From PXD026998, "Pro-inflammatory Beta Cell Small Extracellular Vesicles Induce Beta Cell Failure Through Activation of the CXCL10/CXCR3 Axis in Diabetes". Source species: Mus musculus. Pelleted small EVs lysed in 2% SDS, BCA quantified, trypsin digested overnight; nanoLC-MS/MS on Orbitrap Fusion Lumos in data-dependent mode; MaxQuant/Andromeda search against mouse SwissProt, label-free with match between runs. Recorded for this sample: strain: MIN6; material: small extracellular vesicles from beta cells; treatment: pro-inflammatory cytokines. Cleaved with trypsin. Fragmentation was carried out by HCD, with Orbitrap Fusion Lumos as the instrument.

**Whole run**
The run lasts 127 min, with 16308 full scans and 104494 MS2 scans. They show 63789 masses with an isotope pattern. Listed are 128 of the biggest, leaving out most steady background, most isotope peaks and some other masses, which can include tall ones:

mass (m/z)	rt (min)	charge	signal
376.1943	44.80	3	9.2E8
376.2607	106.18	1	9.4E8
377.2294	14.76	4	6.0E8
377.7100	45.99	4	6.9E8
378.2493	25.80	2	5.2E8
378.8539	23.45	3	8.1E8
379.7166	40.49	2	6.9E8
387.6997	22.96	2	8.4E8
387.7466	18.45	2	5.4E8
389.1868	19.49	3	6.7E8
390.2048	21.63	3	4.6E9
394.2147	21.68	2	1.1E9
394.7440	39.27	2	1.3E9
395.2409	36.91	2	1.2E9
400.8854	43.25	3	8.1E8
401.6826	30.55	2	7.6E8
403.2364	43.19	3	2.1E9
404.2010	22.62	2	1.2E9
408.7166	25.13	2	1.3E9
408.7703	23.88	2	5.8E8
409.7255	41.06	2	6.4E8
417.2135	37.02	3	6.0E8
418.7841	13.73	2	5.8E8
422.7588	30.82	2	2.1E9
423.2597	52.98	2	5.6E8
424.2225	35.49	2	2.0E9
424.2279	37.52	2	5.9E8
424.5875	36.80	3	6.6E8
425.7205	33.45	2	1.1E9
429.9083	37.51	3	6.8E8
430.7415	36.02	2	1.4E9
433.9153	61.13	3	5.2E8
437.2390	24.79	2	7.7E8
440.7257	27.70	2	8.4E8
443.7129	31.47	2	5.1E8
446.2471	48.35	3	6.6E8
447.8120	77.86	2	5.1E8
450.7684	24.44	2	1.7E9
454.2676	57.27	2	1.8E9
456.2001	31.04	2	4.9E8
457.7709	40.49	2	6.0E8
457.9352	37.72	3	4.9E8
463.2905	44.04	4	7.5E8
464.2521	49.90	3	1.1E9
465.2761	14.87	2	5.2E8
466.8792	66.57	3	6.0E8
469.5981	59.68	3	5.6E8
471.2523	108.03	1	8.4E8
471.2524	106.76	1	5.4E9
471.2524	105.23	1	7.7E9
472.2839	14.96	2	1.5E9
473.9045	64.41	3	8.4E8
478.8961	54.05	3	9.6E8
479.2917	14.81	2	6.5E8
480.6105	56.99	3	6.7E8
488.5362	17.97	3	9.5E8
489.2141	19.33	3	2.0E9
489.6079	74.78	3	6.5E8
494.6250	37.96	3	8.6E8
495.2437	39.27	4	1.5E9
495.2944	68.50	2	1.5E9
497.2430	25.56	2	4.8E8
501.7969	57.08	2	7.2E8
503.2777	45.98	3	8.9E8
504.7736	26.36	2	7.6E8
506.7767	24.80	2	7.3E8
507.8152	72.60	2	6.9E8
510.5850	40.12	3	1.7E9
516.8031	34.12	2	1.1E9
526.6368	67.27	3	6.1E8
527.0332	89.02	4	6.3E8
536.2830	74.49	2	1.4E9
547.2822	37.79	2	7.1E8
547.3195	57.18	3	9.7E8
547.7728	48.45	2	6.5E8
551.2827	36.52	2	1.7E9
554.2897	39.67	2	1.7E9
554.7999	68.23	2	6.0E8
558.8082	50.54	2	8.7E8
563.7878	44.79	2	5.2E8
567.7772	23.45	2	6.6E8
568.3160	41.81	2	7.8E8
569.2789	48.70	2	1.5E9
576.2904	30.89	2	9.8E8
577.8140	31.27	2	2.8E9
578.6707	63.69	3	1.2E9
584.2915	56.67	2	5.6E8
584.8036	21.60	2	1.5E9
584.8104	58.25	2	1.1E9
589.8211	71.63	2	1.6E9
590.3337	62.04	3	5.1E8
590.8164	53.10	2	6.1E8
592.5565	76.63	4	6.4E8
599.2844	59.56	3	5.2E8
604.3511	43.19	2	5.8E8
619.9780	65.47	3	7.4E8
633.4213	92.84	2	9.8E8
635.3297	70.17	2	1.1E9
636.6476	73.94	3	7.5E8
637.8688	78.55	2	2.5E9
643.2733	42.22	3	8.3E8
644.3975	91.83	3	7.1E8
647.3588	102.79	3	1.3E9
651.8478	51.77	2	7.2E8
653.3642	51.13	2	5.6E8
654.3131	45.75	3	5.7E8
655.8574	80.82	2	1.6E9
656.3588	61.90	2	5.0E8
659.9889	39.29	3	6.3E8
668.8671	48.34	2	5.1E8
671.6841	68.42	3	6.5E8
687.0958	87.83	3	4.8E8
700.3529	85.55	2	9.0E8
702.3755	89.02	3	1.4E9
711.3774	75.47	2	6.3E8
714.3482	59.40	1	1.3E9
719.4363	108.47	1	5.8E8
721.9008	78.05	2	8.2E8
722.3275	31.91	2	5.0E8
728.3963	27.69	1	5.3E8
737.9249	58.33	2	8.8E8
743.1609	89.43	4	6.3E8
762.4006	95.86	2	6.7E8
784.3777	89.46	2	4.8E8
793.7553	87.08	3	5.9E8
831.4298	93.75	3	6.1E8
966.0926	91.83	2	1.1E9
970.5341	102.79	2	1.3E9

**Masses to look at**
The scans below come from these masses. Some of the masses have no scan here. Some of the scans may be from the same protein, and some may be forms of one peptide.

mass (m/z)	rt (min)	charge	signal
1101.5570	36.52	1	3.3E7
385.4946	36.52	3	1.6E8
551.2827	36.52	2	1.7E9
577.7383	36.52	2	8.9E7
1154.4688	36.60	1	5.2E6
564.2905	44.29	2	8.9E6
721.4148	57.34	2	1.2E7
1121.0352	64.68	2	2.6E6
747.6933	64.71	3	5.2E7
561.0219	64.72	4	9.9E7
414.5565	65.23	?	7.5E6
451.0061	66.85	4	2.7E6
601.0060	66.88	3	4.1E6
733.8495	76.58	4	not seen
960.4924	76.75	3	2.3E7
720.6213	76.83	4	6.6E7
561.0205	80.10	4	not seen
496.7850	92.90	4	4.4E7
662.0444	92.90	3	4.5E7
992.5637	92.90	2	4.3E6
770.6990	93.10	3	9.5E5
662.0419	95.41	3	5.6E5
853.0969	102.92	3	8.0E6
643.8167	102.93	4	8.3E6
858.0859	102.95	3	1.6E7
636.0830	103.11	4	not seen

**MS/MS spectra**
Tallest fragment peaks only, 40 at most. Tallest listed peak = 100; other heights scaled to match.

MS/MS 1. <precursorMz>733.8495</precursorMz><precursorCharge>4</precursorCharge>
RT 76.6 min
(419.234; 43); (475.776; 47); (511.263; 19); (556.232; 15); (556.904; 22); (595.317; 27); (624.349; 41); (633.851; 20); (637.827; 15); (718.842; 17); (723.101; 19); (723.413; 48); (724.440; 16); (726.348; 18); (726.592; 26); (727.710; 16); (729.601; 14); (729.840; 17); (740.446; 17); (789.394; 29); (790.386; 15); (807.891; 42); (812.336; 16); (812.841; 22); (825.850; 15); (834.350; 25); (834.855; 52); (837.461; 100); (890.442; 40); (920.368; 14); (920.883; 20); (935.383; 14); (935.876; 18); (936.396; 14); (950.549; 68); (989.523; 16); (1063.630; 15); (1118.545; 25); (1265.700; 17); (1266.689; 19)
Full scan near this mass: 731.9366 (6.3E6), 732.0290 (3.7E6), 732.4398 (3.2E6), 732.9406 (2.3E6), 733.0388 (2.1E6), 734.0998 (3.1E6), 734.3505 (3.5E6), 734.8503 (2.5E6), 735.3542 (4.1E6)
Labelled peaks: b7++ (419.234), b8++ (475.776), b4 (511.263), y5 (595.317), b5 (624.349), y12++ (637.827), b6 (723.413), prec-NH3++++ (729.601), y7 (789.394), y15-NH3++ (825.850), y15++ (834.350), b7 (837.461), y8 (890.442), y17++ (935.383), b8 (950.549), y9 (989.523), b9 (1063.630), y10 (1118.545), b11 (1265.700)
First choice: RPQELVNLLSDPDQGVEVTGHFETAK, carrying an iron(III) ion in place of three protons (+52.911 Da) at an undetermined site
Assignment confidence: very likely
Close rivals: n/a

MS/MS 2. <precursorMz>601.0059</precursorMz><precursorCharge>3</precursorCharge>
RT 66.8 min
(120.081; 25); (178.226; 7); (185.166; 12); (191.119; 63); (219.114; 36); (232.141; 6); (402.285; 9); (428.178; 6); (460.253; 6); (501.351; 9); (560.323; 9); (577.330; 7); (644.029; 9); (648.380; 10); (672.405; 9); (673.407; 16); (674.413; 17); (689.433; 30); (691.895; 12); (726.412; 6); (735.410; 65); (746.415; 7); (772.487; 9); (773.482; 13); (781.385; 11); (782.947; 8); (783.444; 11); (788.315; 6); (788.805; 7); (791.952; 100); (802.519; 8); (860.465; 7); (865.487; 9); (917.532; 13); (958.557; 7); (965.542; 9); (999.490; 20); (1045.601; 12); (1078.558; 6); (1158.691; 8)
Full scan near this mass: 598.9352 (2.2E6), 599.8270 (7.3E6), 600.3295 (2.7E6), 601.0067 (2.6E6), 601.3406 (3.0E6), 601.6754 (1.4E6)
Labelled peaks: imm F (120.081), a2 (191.119), b2 (219.114), y3 (402.285), y4 (501.351), y15+++ (577.330), y11++ (648.380), y6-NH3 (672.405), y6 (689.433), y12++ (691.895), y13-H2O++ (726.412), y13++ (735.410), y14-H2O++ (782.947), y14-NH3++ (783.444), y14++ (791.952), y7 (802.519), y15++ (865.487), b9 (999.490), y9 (1045.601), y10 (1158.691)
First choice: AFLSSHLQDLSTVVRK
Assignment confidence: near certain
Close rivals: n/a

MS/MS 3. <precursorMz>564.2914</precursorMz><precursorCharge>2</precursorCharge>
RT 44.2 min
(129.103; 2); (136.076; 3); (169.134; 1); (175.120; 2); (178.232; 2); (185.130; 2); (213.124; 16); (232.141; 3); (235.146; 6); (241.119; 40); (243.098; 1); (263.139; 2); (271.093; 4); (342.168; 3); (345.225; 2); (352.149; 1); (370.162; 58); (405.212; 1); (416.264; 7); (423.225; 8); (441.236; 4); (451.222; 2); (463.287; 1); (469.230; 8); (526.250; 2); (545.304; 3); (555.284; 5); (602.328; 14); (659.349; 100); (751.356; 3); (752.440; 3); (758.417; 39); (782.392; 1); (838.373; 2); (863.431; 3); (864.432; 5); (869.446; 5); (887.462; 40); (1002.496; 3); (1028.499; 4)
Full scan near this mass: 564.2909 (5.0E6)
Labelled peaks: y1 (175.120), int AL (185.130), a2 (213.124), y2 (232.141), b2 (241.119), a3 (342.168), y3 (345.225), b3-H2O (352.149), b3 (370.162), y4 (416.264), a4 (441.236), b4-H2O (451.222), b4 (469.230), b5 (526.250), y5 (545.304), prec-H2O++ (555.284), y6 (602.328), y7 (659.349), y8 (758.417), y9-H2O (869.446), y9 (887.462), y10 (1002.496)
First choice: (+26)-VDEVGGEALGR
Assignment confidence: likely
Close rivals: n/a

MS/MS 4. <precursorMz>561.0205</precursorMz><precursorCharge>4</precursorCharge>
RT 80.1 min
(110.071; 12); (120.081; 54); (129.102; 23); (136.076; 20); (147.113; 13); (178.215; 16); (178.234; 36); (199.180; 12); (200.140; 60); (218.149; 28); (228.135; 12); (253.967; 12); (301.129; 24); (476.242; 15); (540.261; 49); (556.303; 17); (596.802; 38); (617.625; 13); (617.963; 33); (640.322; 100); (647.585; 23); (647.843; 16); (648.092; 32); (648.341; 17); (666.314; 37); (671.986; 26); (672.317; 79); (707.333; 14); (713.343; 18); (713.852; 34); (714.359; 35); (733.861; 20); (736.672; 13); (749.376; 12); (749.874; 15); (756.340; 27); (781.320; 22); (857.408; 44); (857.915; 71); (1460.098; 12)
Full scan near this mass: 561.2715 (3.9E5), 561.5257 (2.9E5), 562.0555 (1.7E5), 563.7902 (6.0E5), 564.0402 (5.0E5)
Labelled peaks: imm H (110.071), imm F (120.081), y1-H2O (129.102), imm Y (136.076), y1 (147.113), a2 (200.140), y2 (218.149), b2 (228.135), int YH (301.129), y4 (476.242), y9++ (540.261), y10++ (596.802), y16+++ (617.625), y11++ (640.322), y17+++ (671.986), y12++ (713.852), y12++ isotope (714.359), y13++ (749.376), y13++ isotope (749.874), y15++ (857.408), y15++ isotope (857.915)
First choice: NLYHSEAFSINFRDAEEAK
Assignment confidence: near certain
Close rivals: n/a

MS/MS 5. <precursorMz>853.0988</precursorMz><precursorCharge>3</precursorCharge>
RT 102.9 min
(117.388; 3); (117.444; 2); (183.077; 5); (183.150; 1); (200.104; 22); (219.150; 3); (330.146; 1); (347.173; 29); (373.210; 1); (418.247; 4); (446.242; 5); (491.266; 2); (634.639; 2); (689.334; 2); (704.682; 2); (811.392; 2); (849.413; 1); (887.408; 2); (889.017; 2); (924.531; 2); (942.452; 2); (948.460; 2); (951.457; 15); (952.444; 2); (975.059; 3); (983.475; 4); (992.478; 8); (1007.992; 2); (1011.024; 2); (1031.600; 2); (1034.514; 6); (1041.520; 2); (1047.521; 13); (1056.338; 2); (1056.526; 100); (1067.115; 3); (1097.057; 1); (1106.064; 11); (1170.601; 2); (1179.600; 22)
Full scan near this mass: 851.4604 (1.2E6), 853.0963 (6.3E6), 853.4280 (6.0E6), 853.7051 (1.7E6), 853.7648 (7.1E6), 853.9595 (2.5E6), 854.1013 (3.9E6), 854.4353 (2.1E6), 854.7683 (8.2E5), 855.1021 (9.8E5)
Labelled peaks: b2-NH3 (183.077), b2 (200.104), b3-NH3 (330.146), b3 (347.173), int VSVS (373.210), a4 (418.247), b4 (446.242), y4 (491.266), y6-H2O (689.334), y8 (849.413), y18-H2O++ (942.452), y18++ (951.457), y19++ (1007.992), y20-H2O++ (1047.521), y20++ (1056.526), y21-H2O++ (1097.057), y21++ (1106.064), y22++ (1179.600)
First choice: AQFVPLPVSVSVEFAVAATDC(cam)IAK plus a calcium ion in place of two protons (+37.947 Da), site not determined
Assignment confidence: toss-up
Close rivals: n/a

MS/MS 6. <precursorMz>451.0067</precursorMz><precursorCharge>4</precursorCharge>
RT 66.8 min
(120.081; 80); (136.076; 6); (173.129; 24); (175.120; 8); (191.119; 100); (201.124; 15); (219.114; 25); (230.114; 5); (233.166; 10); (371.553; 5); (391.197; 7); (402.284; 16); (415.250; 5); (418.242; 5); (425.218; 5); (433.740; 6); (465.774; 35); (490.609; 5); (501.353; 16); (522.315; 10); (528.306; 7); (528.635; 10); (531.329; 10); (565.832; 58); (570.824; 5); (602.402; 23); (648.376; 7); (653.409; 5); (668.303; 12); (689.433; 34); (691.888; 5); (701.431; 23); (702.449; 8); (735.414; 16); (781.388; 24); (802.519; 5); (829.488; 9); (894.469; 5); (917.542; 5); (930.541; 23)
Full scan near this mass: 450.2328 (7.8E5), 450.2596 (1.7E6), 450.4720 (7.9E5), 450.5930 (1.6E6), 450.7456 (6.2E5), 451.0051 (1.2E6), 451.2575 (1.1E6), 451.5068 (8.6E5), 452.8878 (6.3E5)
The same neutral mass as scan 2, in a different charge state and at about the same time. Recurring here: scan 2's b2, y3, y4, y6, y7, y11++, y12++ and y13++.
Labelled peaks: imm F (120.081), int LS-CO (173.129), a2 (191.119), int LS (201.124), b2 (219.114), y3 (402.284), int LSSH (425.218), y13+++ (490.609), y4 (501.353), y14+++ (528.306), y14+++ isotope (528.635), y5 (602.402), y11++ (648.376), y6 (689.433), y12++ (691.888), y13++ (735.414), y7 (802.519), y8 (917.542)
First choice: AFLSSHLQDLSTVVRK
Assignment confidence: near certain
Close rivals: n/a

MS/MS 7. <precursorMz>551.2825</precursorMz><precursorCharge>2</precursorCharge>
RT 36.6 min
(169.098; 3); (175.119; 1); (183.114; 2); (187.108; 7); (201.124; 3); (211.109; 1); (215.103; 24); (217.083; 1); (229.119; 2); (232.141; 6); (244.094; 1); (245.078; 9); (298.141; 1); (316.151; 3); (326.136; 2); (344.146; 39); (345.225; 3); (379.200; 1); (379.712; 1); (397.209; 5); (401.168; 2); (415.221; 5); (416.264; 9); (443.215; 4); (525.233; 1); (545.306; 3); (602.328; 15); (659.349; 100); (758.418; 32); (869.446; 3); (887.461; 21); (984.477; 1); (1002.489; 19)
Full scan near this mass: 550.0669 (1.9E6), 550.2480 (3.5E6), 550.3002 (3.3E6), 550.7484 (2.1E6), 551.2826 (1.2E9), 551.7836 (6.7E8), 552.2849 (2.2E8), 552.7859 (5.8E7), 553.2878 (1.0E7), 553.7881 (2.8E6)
Labelled peaks: y1 (175.119), a2 (187.108), int EV-CO (201.124), int EV-H2O (211.109), b2 (215.103), int DE-CO (217.083), int EV (229.119), y2 (232.141), int GGE (244.094), int DE (245.078), a3 (316.151), b3-H2O (326.136), b3 (344.146), y3 (345.225), y8++ (379.712), int DEVG (401.168), a4 (415.221), y4 (416.264), b4 (443.215), y5 (545.306), y6 (602.328), y7 (659.349), y8 (758.418), y9-H2O (869.446), y9 (887.461), y10-H2O (984.477), y10 (1002.489)
First choice: VDEVGGEALGR
Assignment confidence: near certain
Close rivals: n/a

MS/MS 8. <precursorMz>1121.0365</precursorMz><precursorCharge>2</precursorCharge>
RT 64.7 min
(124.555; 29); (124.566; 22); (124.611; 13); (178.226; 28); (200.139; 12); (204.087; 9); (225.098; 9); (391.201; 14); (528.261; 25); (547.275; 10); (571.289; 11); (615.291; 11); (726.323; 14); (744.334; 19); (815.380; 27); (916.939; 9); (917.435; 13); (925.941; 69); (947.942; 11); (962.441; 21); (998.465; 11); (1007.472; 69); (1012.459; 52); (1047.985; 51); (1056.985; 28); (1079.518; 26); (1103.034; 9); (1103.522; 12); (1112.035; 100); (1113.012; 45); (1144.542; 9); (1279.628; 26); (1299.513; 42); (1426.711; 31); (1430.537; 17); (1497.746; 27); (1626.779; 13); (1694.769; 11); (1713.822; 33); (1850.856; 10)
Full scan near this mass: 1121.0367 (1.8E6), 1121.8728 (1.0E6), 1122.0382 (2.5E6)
Labelled peaks: a2 (200.139), int HS (225.098), b3 (391.201), b4 (528.261), y5 (547.275), b5 (615.291), b6-H2O (726.323), b6 (744.334), b7 (815.380), y16-H2O++ (916.939), y16-NH3++ (917.435), y16++ (925.941), b16++ (947.942), b8 (962.441), y17-H2O++ (998.465), y17++ (1007.472), b17++ (1012.459), b18++ (1047.985), y9 (1079.518), prec-H2O++ (1112.035), b10-H2O (1144.542), y11 (1279.628), y12 (1426.711), y13 (1497.746), y14 (1626.779), b14 (1694.769), y15 (1713.822), y16 (1850.856)
First choice: NLYHSEAFSINFRDAEEAK
Assignment confidence: near certain
Close rivals: n/a

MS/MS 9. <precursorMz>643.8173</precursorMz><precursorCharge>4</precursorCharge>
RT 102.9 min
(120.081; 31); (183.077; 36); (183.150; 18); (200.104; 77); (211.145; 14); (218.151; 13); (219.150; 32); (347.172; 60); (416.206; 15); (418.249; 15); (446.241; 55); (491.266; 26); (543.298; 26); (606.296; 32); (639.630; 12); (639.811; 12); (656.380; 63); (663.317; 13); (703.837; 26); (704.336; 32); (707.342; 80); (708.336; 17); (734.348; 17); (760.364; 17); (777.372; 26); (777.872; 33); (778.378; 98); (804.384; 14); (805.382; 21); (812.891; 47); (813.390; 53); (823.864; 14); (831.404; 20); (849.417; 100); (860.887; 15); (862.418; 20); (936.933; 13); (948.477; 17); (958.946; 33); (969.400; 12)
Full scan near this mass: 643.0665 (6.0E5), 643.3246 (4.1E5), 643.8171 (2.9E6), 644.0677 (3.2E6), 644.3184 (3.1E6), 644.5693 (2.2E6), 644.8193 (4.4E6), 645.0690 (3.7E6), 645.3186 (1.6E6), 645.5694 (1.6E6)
Labelled peaks: imm F (120.081), b2-NH3 (183.077), int PL-CO (183.150), b2 (200.104), int PL (211.145), y2 (218.151), b3 (347.172), y8-H2O++ (416.206), a4 (418.249), b4 (446.241), y4 (491.266), b5 (543.298), y5 (606.296), b6 (656.380), y6 (707.342), y7-H2O (760.364), y7 (778.378), y8-H2O (831.404), y8 (849.417), y9 (948.477), y18++ (958.946)
First choice: AQFVPLPVSVSVEFAVAATDC(cam)IAK with an iron(III) ion in place of three protons (+52.911 Da) (unlocalised)
Assignment confidence: very likely
Close rivals: n/a

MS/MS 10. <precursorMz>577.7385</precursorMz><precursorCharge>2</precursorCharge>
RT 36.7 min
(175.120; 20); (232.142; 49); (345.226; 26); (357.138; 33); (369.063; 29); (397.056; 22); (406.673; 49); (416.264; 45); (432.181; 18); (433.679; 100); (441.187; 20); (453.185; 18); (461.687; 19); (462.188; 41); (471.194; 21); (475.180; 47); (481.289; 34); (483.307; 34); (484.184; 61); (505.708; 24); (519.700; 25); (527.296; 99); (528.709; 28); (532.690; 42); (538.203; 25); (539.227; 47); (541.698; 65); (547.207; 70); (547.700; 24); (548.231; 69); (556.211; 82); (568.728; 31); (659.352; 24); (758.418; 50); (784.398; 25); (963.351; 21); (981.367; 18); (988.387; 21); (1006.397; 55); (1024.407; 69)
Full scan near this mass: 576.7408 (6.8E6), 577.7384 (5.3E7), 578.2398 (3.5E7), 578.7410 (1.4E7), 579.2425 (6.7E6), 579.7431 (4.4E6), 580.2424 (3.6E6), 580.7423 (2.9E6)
Compared with scan 7, the neutral mass is about 52.91 Da heavier. Recurring here: scan 7's y1, y2, y3, y4, y7 and y8. Shifted by that mass: that scan's b3 to 397.056.
Labelled peaks: y1 (175.120), y2 (232.142), y3 (345.226), a3 (369.063), b3 (397.056), y4 (416.264), y9-H2O++ (461.687), y5-H2O (527.296), prec-H2O++ (568.728), y7 (659.352), y8 (758.418)
First choice: VDEVGGEALGR and an iron(III) ion in place of three protons (+52.911 Da), position not fixed by the fragments
Assignment confidence: very likely
Close rivals: n/a

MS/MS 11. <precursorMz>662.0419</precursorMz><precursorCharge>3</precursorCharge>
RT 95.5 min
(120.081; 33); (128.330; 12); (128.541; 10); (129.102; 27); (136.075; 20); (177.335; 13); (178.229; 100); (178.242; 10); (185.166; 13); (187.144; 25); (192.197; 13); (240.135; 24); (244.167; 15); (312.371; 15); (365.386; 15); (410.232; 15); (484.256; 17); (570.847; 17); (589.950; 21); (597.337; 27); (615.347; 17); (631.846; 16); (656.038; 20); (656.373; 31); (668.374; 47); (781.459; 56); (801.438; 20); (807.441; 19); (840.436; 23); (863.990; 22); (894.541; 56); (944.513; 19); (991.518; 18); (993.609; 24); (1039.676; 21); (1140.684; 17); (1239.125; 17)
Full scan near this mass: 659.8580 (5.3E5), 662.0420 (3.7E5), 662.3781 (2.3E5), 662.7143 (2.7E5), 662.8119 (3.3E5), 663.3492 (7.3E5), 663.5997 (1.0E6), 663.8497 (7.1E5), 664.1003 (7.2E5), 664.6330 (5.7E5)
Labelled peaks: imm F (120.081), y1-H2O (129.102), b2-H2O (240.135), y4 (484.256), y10++ (570.847), y5 (597.337), prec-H2O+++ (656.038), prec-NH3+++ (656.373), y6 (668.374), y7 (781.459), y16++ (863.990), y8 (894.541), b9 (991.518), y9 (993.609), y10 (1140.684)
First choice: EKDVSLTAFVLIALHEAK
Assignment confidence: very likely
Close rivals: n/a

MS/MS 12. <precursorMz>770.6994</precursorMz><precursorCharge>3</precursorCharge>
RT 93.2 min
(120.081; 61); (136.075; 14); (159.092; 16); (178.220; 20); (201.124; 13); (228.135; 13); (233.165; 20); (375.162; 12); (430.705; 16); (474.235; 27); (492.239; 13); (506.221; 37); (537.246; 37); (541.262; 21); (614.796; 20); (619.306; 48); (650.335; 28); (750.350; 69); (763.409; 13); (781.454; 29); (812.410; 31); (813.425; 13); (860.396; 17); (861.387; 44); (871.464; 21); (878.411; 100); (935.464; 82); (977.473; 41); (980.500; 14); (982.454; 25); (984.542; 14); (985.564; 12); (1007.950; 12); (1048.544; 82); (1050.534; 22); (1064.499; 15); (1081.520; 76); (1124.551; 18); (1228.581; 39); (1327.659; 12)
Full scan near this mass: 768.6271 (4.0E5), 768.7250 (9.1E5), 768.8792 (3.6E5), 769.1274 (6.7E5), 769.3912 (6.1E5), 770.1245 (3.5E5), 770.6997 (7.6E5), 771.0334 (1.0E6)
Labelled peaks: none
First choice: no reliable match

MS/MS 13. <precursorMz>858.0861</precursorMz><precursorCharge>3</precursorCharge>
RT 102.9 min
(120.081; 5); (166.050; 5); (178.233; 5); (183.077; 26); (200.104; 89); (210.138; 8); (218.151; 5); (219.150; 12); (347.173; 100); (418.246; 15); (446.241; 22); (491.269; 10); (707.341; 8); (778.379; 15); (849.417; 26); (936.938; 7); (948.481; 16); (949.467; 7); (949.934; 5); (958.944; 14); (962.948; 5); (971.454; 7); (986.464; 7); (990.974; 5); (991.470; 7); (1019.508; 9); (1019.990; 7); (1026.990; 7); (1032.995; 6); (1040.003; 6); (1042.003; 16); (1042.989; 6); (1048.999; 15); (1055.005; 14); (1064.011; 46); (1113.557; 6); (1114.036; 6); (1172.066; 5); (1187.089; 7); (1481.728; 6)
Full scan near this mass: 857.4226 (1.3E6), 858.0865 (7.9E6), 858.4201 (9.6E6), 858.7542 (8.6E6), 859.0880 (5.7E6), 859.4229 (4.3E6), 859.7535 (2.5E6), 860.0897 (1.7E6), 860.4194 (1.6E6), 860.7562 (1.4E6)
Labelled peaks: imm F (120.081), b2-NH3 (183.077), b2 (200.104), y2 (218.151), b3 (347.173), a4 (418.246), b4 (446.241), y4 (491.269), y6 (707.341), y7 (778.379), y8 (849.417), y9 (948.481), y18-H2O++ (949.934), y18++ (958.944), y20-H2O++ (1055.005), y20++ (1064.011), y21++ (1113.557), y22++ (1187.089)
First choice: AQFVPLPVSVSVEFAVAATDC(cam)IAK plus an iron(III) ion in place of three protons (+52.911 Da), site not determined
Assignment confidence: toss-up
Close rivals: n/a

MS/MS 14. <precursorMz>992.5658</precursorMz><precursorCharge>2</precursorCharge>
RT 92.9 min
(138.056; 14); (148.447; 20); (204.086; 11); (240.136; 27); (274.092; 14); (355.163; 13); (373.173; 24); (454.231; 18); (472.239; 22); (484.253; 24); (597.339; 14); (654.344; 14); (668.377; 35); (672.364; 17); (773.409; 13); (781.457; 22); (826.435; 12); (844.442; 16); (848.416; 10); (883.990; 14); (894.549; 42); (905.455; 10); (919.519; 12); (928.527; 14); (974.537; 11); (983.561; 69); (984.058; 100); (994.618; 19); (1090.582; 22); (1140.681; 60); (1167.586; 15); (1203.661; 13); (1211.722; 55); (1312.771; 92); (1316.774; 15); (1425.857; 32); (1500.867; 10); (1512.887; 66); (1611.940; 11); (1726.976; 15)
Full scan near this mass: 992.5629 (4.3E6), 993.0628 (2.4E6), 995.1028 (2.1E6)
Same neutral mass as scan 11, in a different charge state, but 3 min earlier. Shared peaks include that scan's y4, y5, y6, y7, y8 and y10.
Labelled peaks: b2-H2O (240.136), b3-H2O (355.163), b3 (373.173), b4-H2O (454.231), b4 (472.239), y4 (484.253), y5 (597.339), b6-H2O (654.344), y6 (668.377), b6 (672.364), b7 (773.409), y7 (781.457), b8-H2O (826.435), b8 (844.442), b16++ (883.990), y8 (894.549), b17++ (919.519), prec-H2O++ (983.561), prec-NH3++ (984.058), b10 (1090.582), y10 (1140.681), b11 (1203.661), y11 (1211.722), y12 (1312.771), y13 (1425.857), b14 (1500.867), y14 (1512.887), y15 (1611.940), y16 (1726.976)
First choice: EKDVSLTAFVLIALHEAK
Assignment confidence: near certain
Close rivals: n/a

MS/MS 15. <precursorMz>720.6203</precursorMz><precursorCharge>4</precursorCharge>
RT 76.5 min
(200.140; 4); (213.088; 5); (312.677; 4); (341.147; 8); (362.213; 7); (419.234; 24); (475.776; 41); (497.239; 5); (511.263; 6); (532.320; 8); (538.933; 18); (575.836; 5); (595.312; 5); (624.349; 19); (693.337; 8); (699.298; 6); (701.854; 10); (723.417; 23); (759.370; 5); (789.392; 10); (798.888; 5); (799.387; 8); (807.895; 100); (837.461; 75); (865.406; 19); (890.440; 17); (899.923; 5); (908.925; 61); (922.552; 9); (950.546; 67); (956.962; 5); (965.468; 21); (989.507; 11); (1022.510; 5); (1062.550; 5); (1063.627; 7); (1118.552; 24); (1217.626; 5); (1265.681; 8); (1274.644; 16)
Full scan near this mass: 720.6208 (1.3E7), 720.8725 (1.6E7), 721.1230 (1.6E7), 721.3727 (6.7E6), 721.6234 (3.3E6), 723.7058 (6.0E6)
Relative to scan 1, this peptide measures about 52.92 Da lighter. The peaks in common include that scan's b8++, b9, b11, y5, y7, y8, y9 and y10. Moved by the same mass, divided by the ion's charge: scan 1's y15++ to 807.895, y17++ to 908.925.
Labelled peaks: y2-H2O (200.140), int DP (213.088), b5++ (312.677), int PDQ (341.147), b6++ (362.213), b7++ (419.234), b8++ (475.776), int PDQGV (497.239), b4 (511.263), b9++ (532.320), y15+++ (538.933), b10++ (575.836), y5 (595.312), b5 (624.349), y13-NH3++ (693.337), y13++ (701.854), b6 (723.417), y14++ (759.370), y7 (789.392), y15-H2O++ (798.888), y15-NH3++ (799.387), y15++ (807.895), b7 (837.461), y16++ (865.406), y8 (890.440), y17-H2O++ (899.923), y17++ (908.925), a8 (922.552), b8 (950.546), y18-NH3++ (956.962), y18++ (965.468), y9 (989.507), b9 (1063.627), y10 (1118.552), y11 (1217.626), b11 (1265.681), y12 (1274.644)
First choice: RPQELVNLLSDPDQGVEVTGHFETAK
Assignment confidence: near certain
Close rivals: n/a

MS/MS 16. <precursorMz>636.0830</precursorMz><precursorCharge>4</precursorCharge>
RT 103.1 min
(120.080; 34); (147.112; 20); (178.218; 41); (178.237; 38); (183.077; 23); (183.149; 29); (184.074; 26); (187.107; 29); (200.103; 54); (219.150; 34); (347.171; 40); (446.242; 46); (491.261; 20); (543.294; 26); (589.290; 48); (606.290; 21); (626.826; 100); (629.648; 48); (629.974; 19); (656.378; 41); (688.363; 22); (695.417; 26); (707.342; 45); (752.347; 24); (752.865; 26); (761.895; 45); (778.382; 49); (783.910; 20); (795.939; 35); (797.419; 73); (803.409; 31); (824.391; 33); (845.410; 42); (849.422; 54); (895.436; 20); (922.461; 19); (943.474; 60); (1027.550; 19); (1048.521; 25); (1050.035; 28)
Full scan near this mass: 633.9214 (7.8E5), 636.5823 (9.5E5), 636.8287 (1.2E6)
Against scan 9, the neutral mass is about 30.94 Da lighter. Shared peaks include scan 9's b4, b5, b6, y4, y5, y6, y7 and y8. Moved by the same mass, divided by the ion's charge: scan 9's y18++ to 943.474.
Labelled peaks: imm F (120.080), y1 (147.112), b2-NH3 (183.077), int VS (187.107), b2 (200.103), b3 (347.171), b4 (446.242), y4 (491.261), b5 (543.294), y5 (606.290), b6 (656.378), y6 (707.342), y14++ (752.347), y7 (778.382), y16++ (845.410), y8 (849.422), y18++ (943.474), y20++ (1048.521)
First choice: AQFVPLPVSVSVEFAVAATDC(cam)IAK plus a sodium ion in place of a proton (+21.982 Da), site not determined
Assignment confidence: very likely
Close rivals: n/a

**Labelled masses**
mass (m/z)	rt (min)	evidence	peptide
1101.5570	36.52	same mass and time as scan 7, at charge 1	VDEVGGEALGR
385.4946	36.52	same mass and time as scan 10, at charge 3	VDEVGGEALGR with an iron(III) ion in place of three protons (+52.911 Da) (unlocalised)
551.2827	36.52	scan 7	VDEVGGEALGR
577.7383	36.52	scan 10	VDEVGGEALGR with an iron(III) ion in place of three protons (+52.911 Da) (unlocalised)
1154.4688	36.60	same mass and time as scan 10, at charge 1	VDEVGGEALGR and an iron(III) ion in place of three protons (+52.911 Da), position not fixed by the fragments
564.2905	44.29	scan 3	(+26)-VDEVGGEALGR (uncertain)
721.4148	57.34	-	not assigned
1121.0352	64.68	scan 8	NLYHSEAFSINFRDAEEAK
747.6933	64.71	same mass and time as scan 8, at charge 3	NLYHSEAFSINFRDAEEAK
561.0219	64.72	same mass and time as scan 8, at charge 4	NLYHSEAFSINFRDAEEAK
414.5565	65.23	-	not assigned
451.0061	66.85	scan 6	AFLSSHLQDLSTVVRK
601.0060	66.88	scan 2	AFLSSHLQDLSTVVRK
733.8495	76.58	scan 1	RPQELVNLLSDPDQGVEVTGHFETAK and an iron(III) ion in place of three protons (+52.911 Da), position not fixed by the fragments
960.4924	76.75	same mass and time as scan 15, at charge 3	RPQELVNLLSDPDQGVEVTGHFETAK
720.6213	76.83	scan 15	RPQELVNLLSDPDQGVEVTGHFETAK
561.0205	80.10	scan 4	NLYHSEAFSINFRDAEEAK
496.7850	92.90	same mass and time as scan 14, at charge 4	EKDVSLTAFVLIALHEAK
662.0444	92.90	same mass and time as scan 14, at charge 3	EKDVSLTAFVLIALHEAK
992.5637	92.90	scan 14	EKDVSLTAFVLIALHEAK
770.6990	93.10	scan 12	not assigned
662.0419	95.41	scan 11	EKDVSLTAFVLIALHEAK
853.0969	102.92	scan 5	AQFVPLPVSVSVEFAVAATDC(cam)IAK and a calcium ion in place of two protons (+37.947 Da), position not fixed by the fragments (only a guess)
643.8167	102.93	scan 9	AQFVPLPVSVSVEFAVAATDC(cam)IAK with an iron(III) ion in place of three protons (+52.911 Da); the site is not settled
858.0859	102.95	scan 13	AQFVPLPVSVSVEFAVAATDC(cam)IAK plus an iron(III) ion in place of three protons (+52.911 Da), site not determined (only a guess)
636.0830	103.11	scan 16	AQFVPLPVSVSVEFAVAATDC(cam)IAK with a sodium ion in place of a proton (+21.982 Da); the site is not settled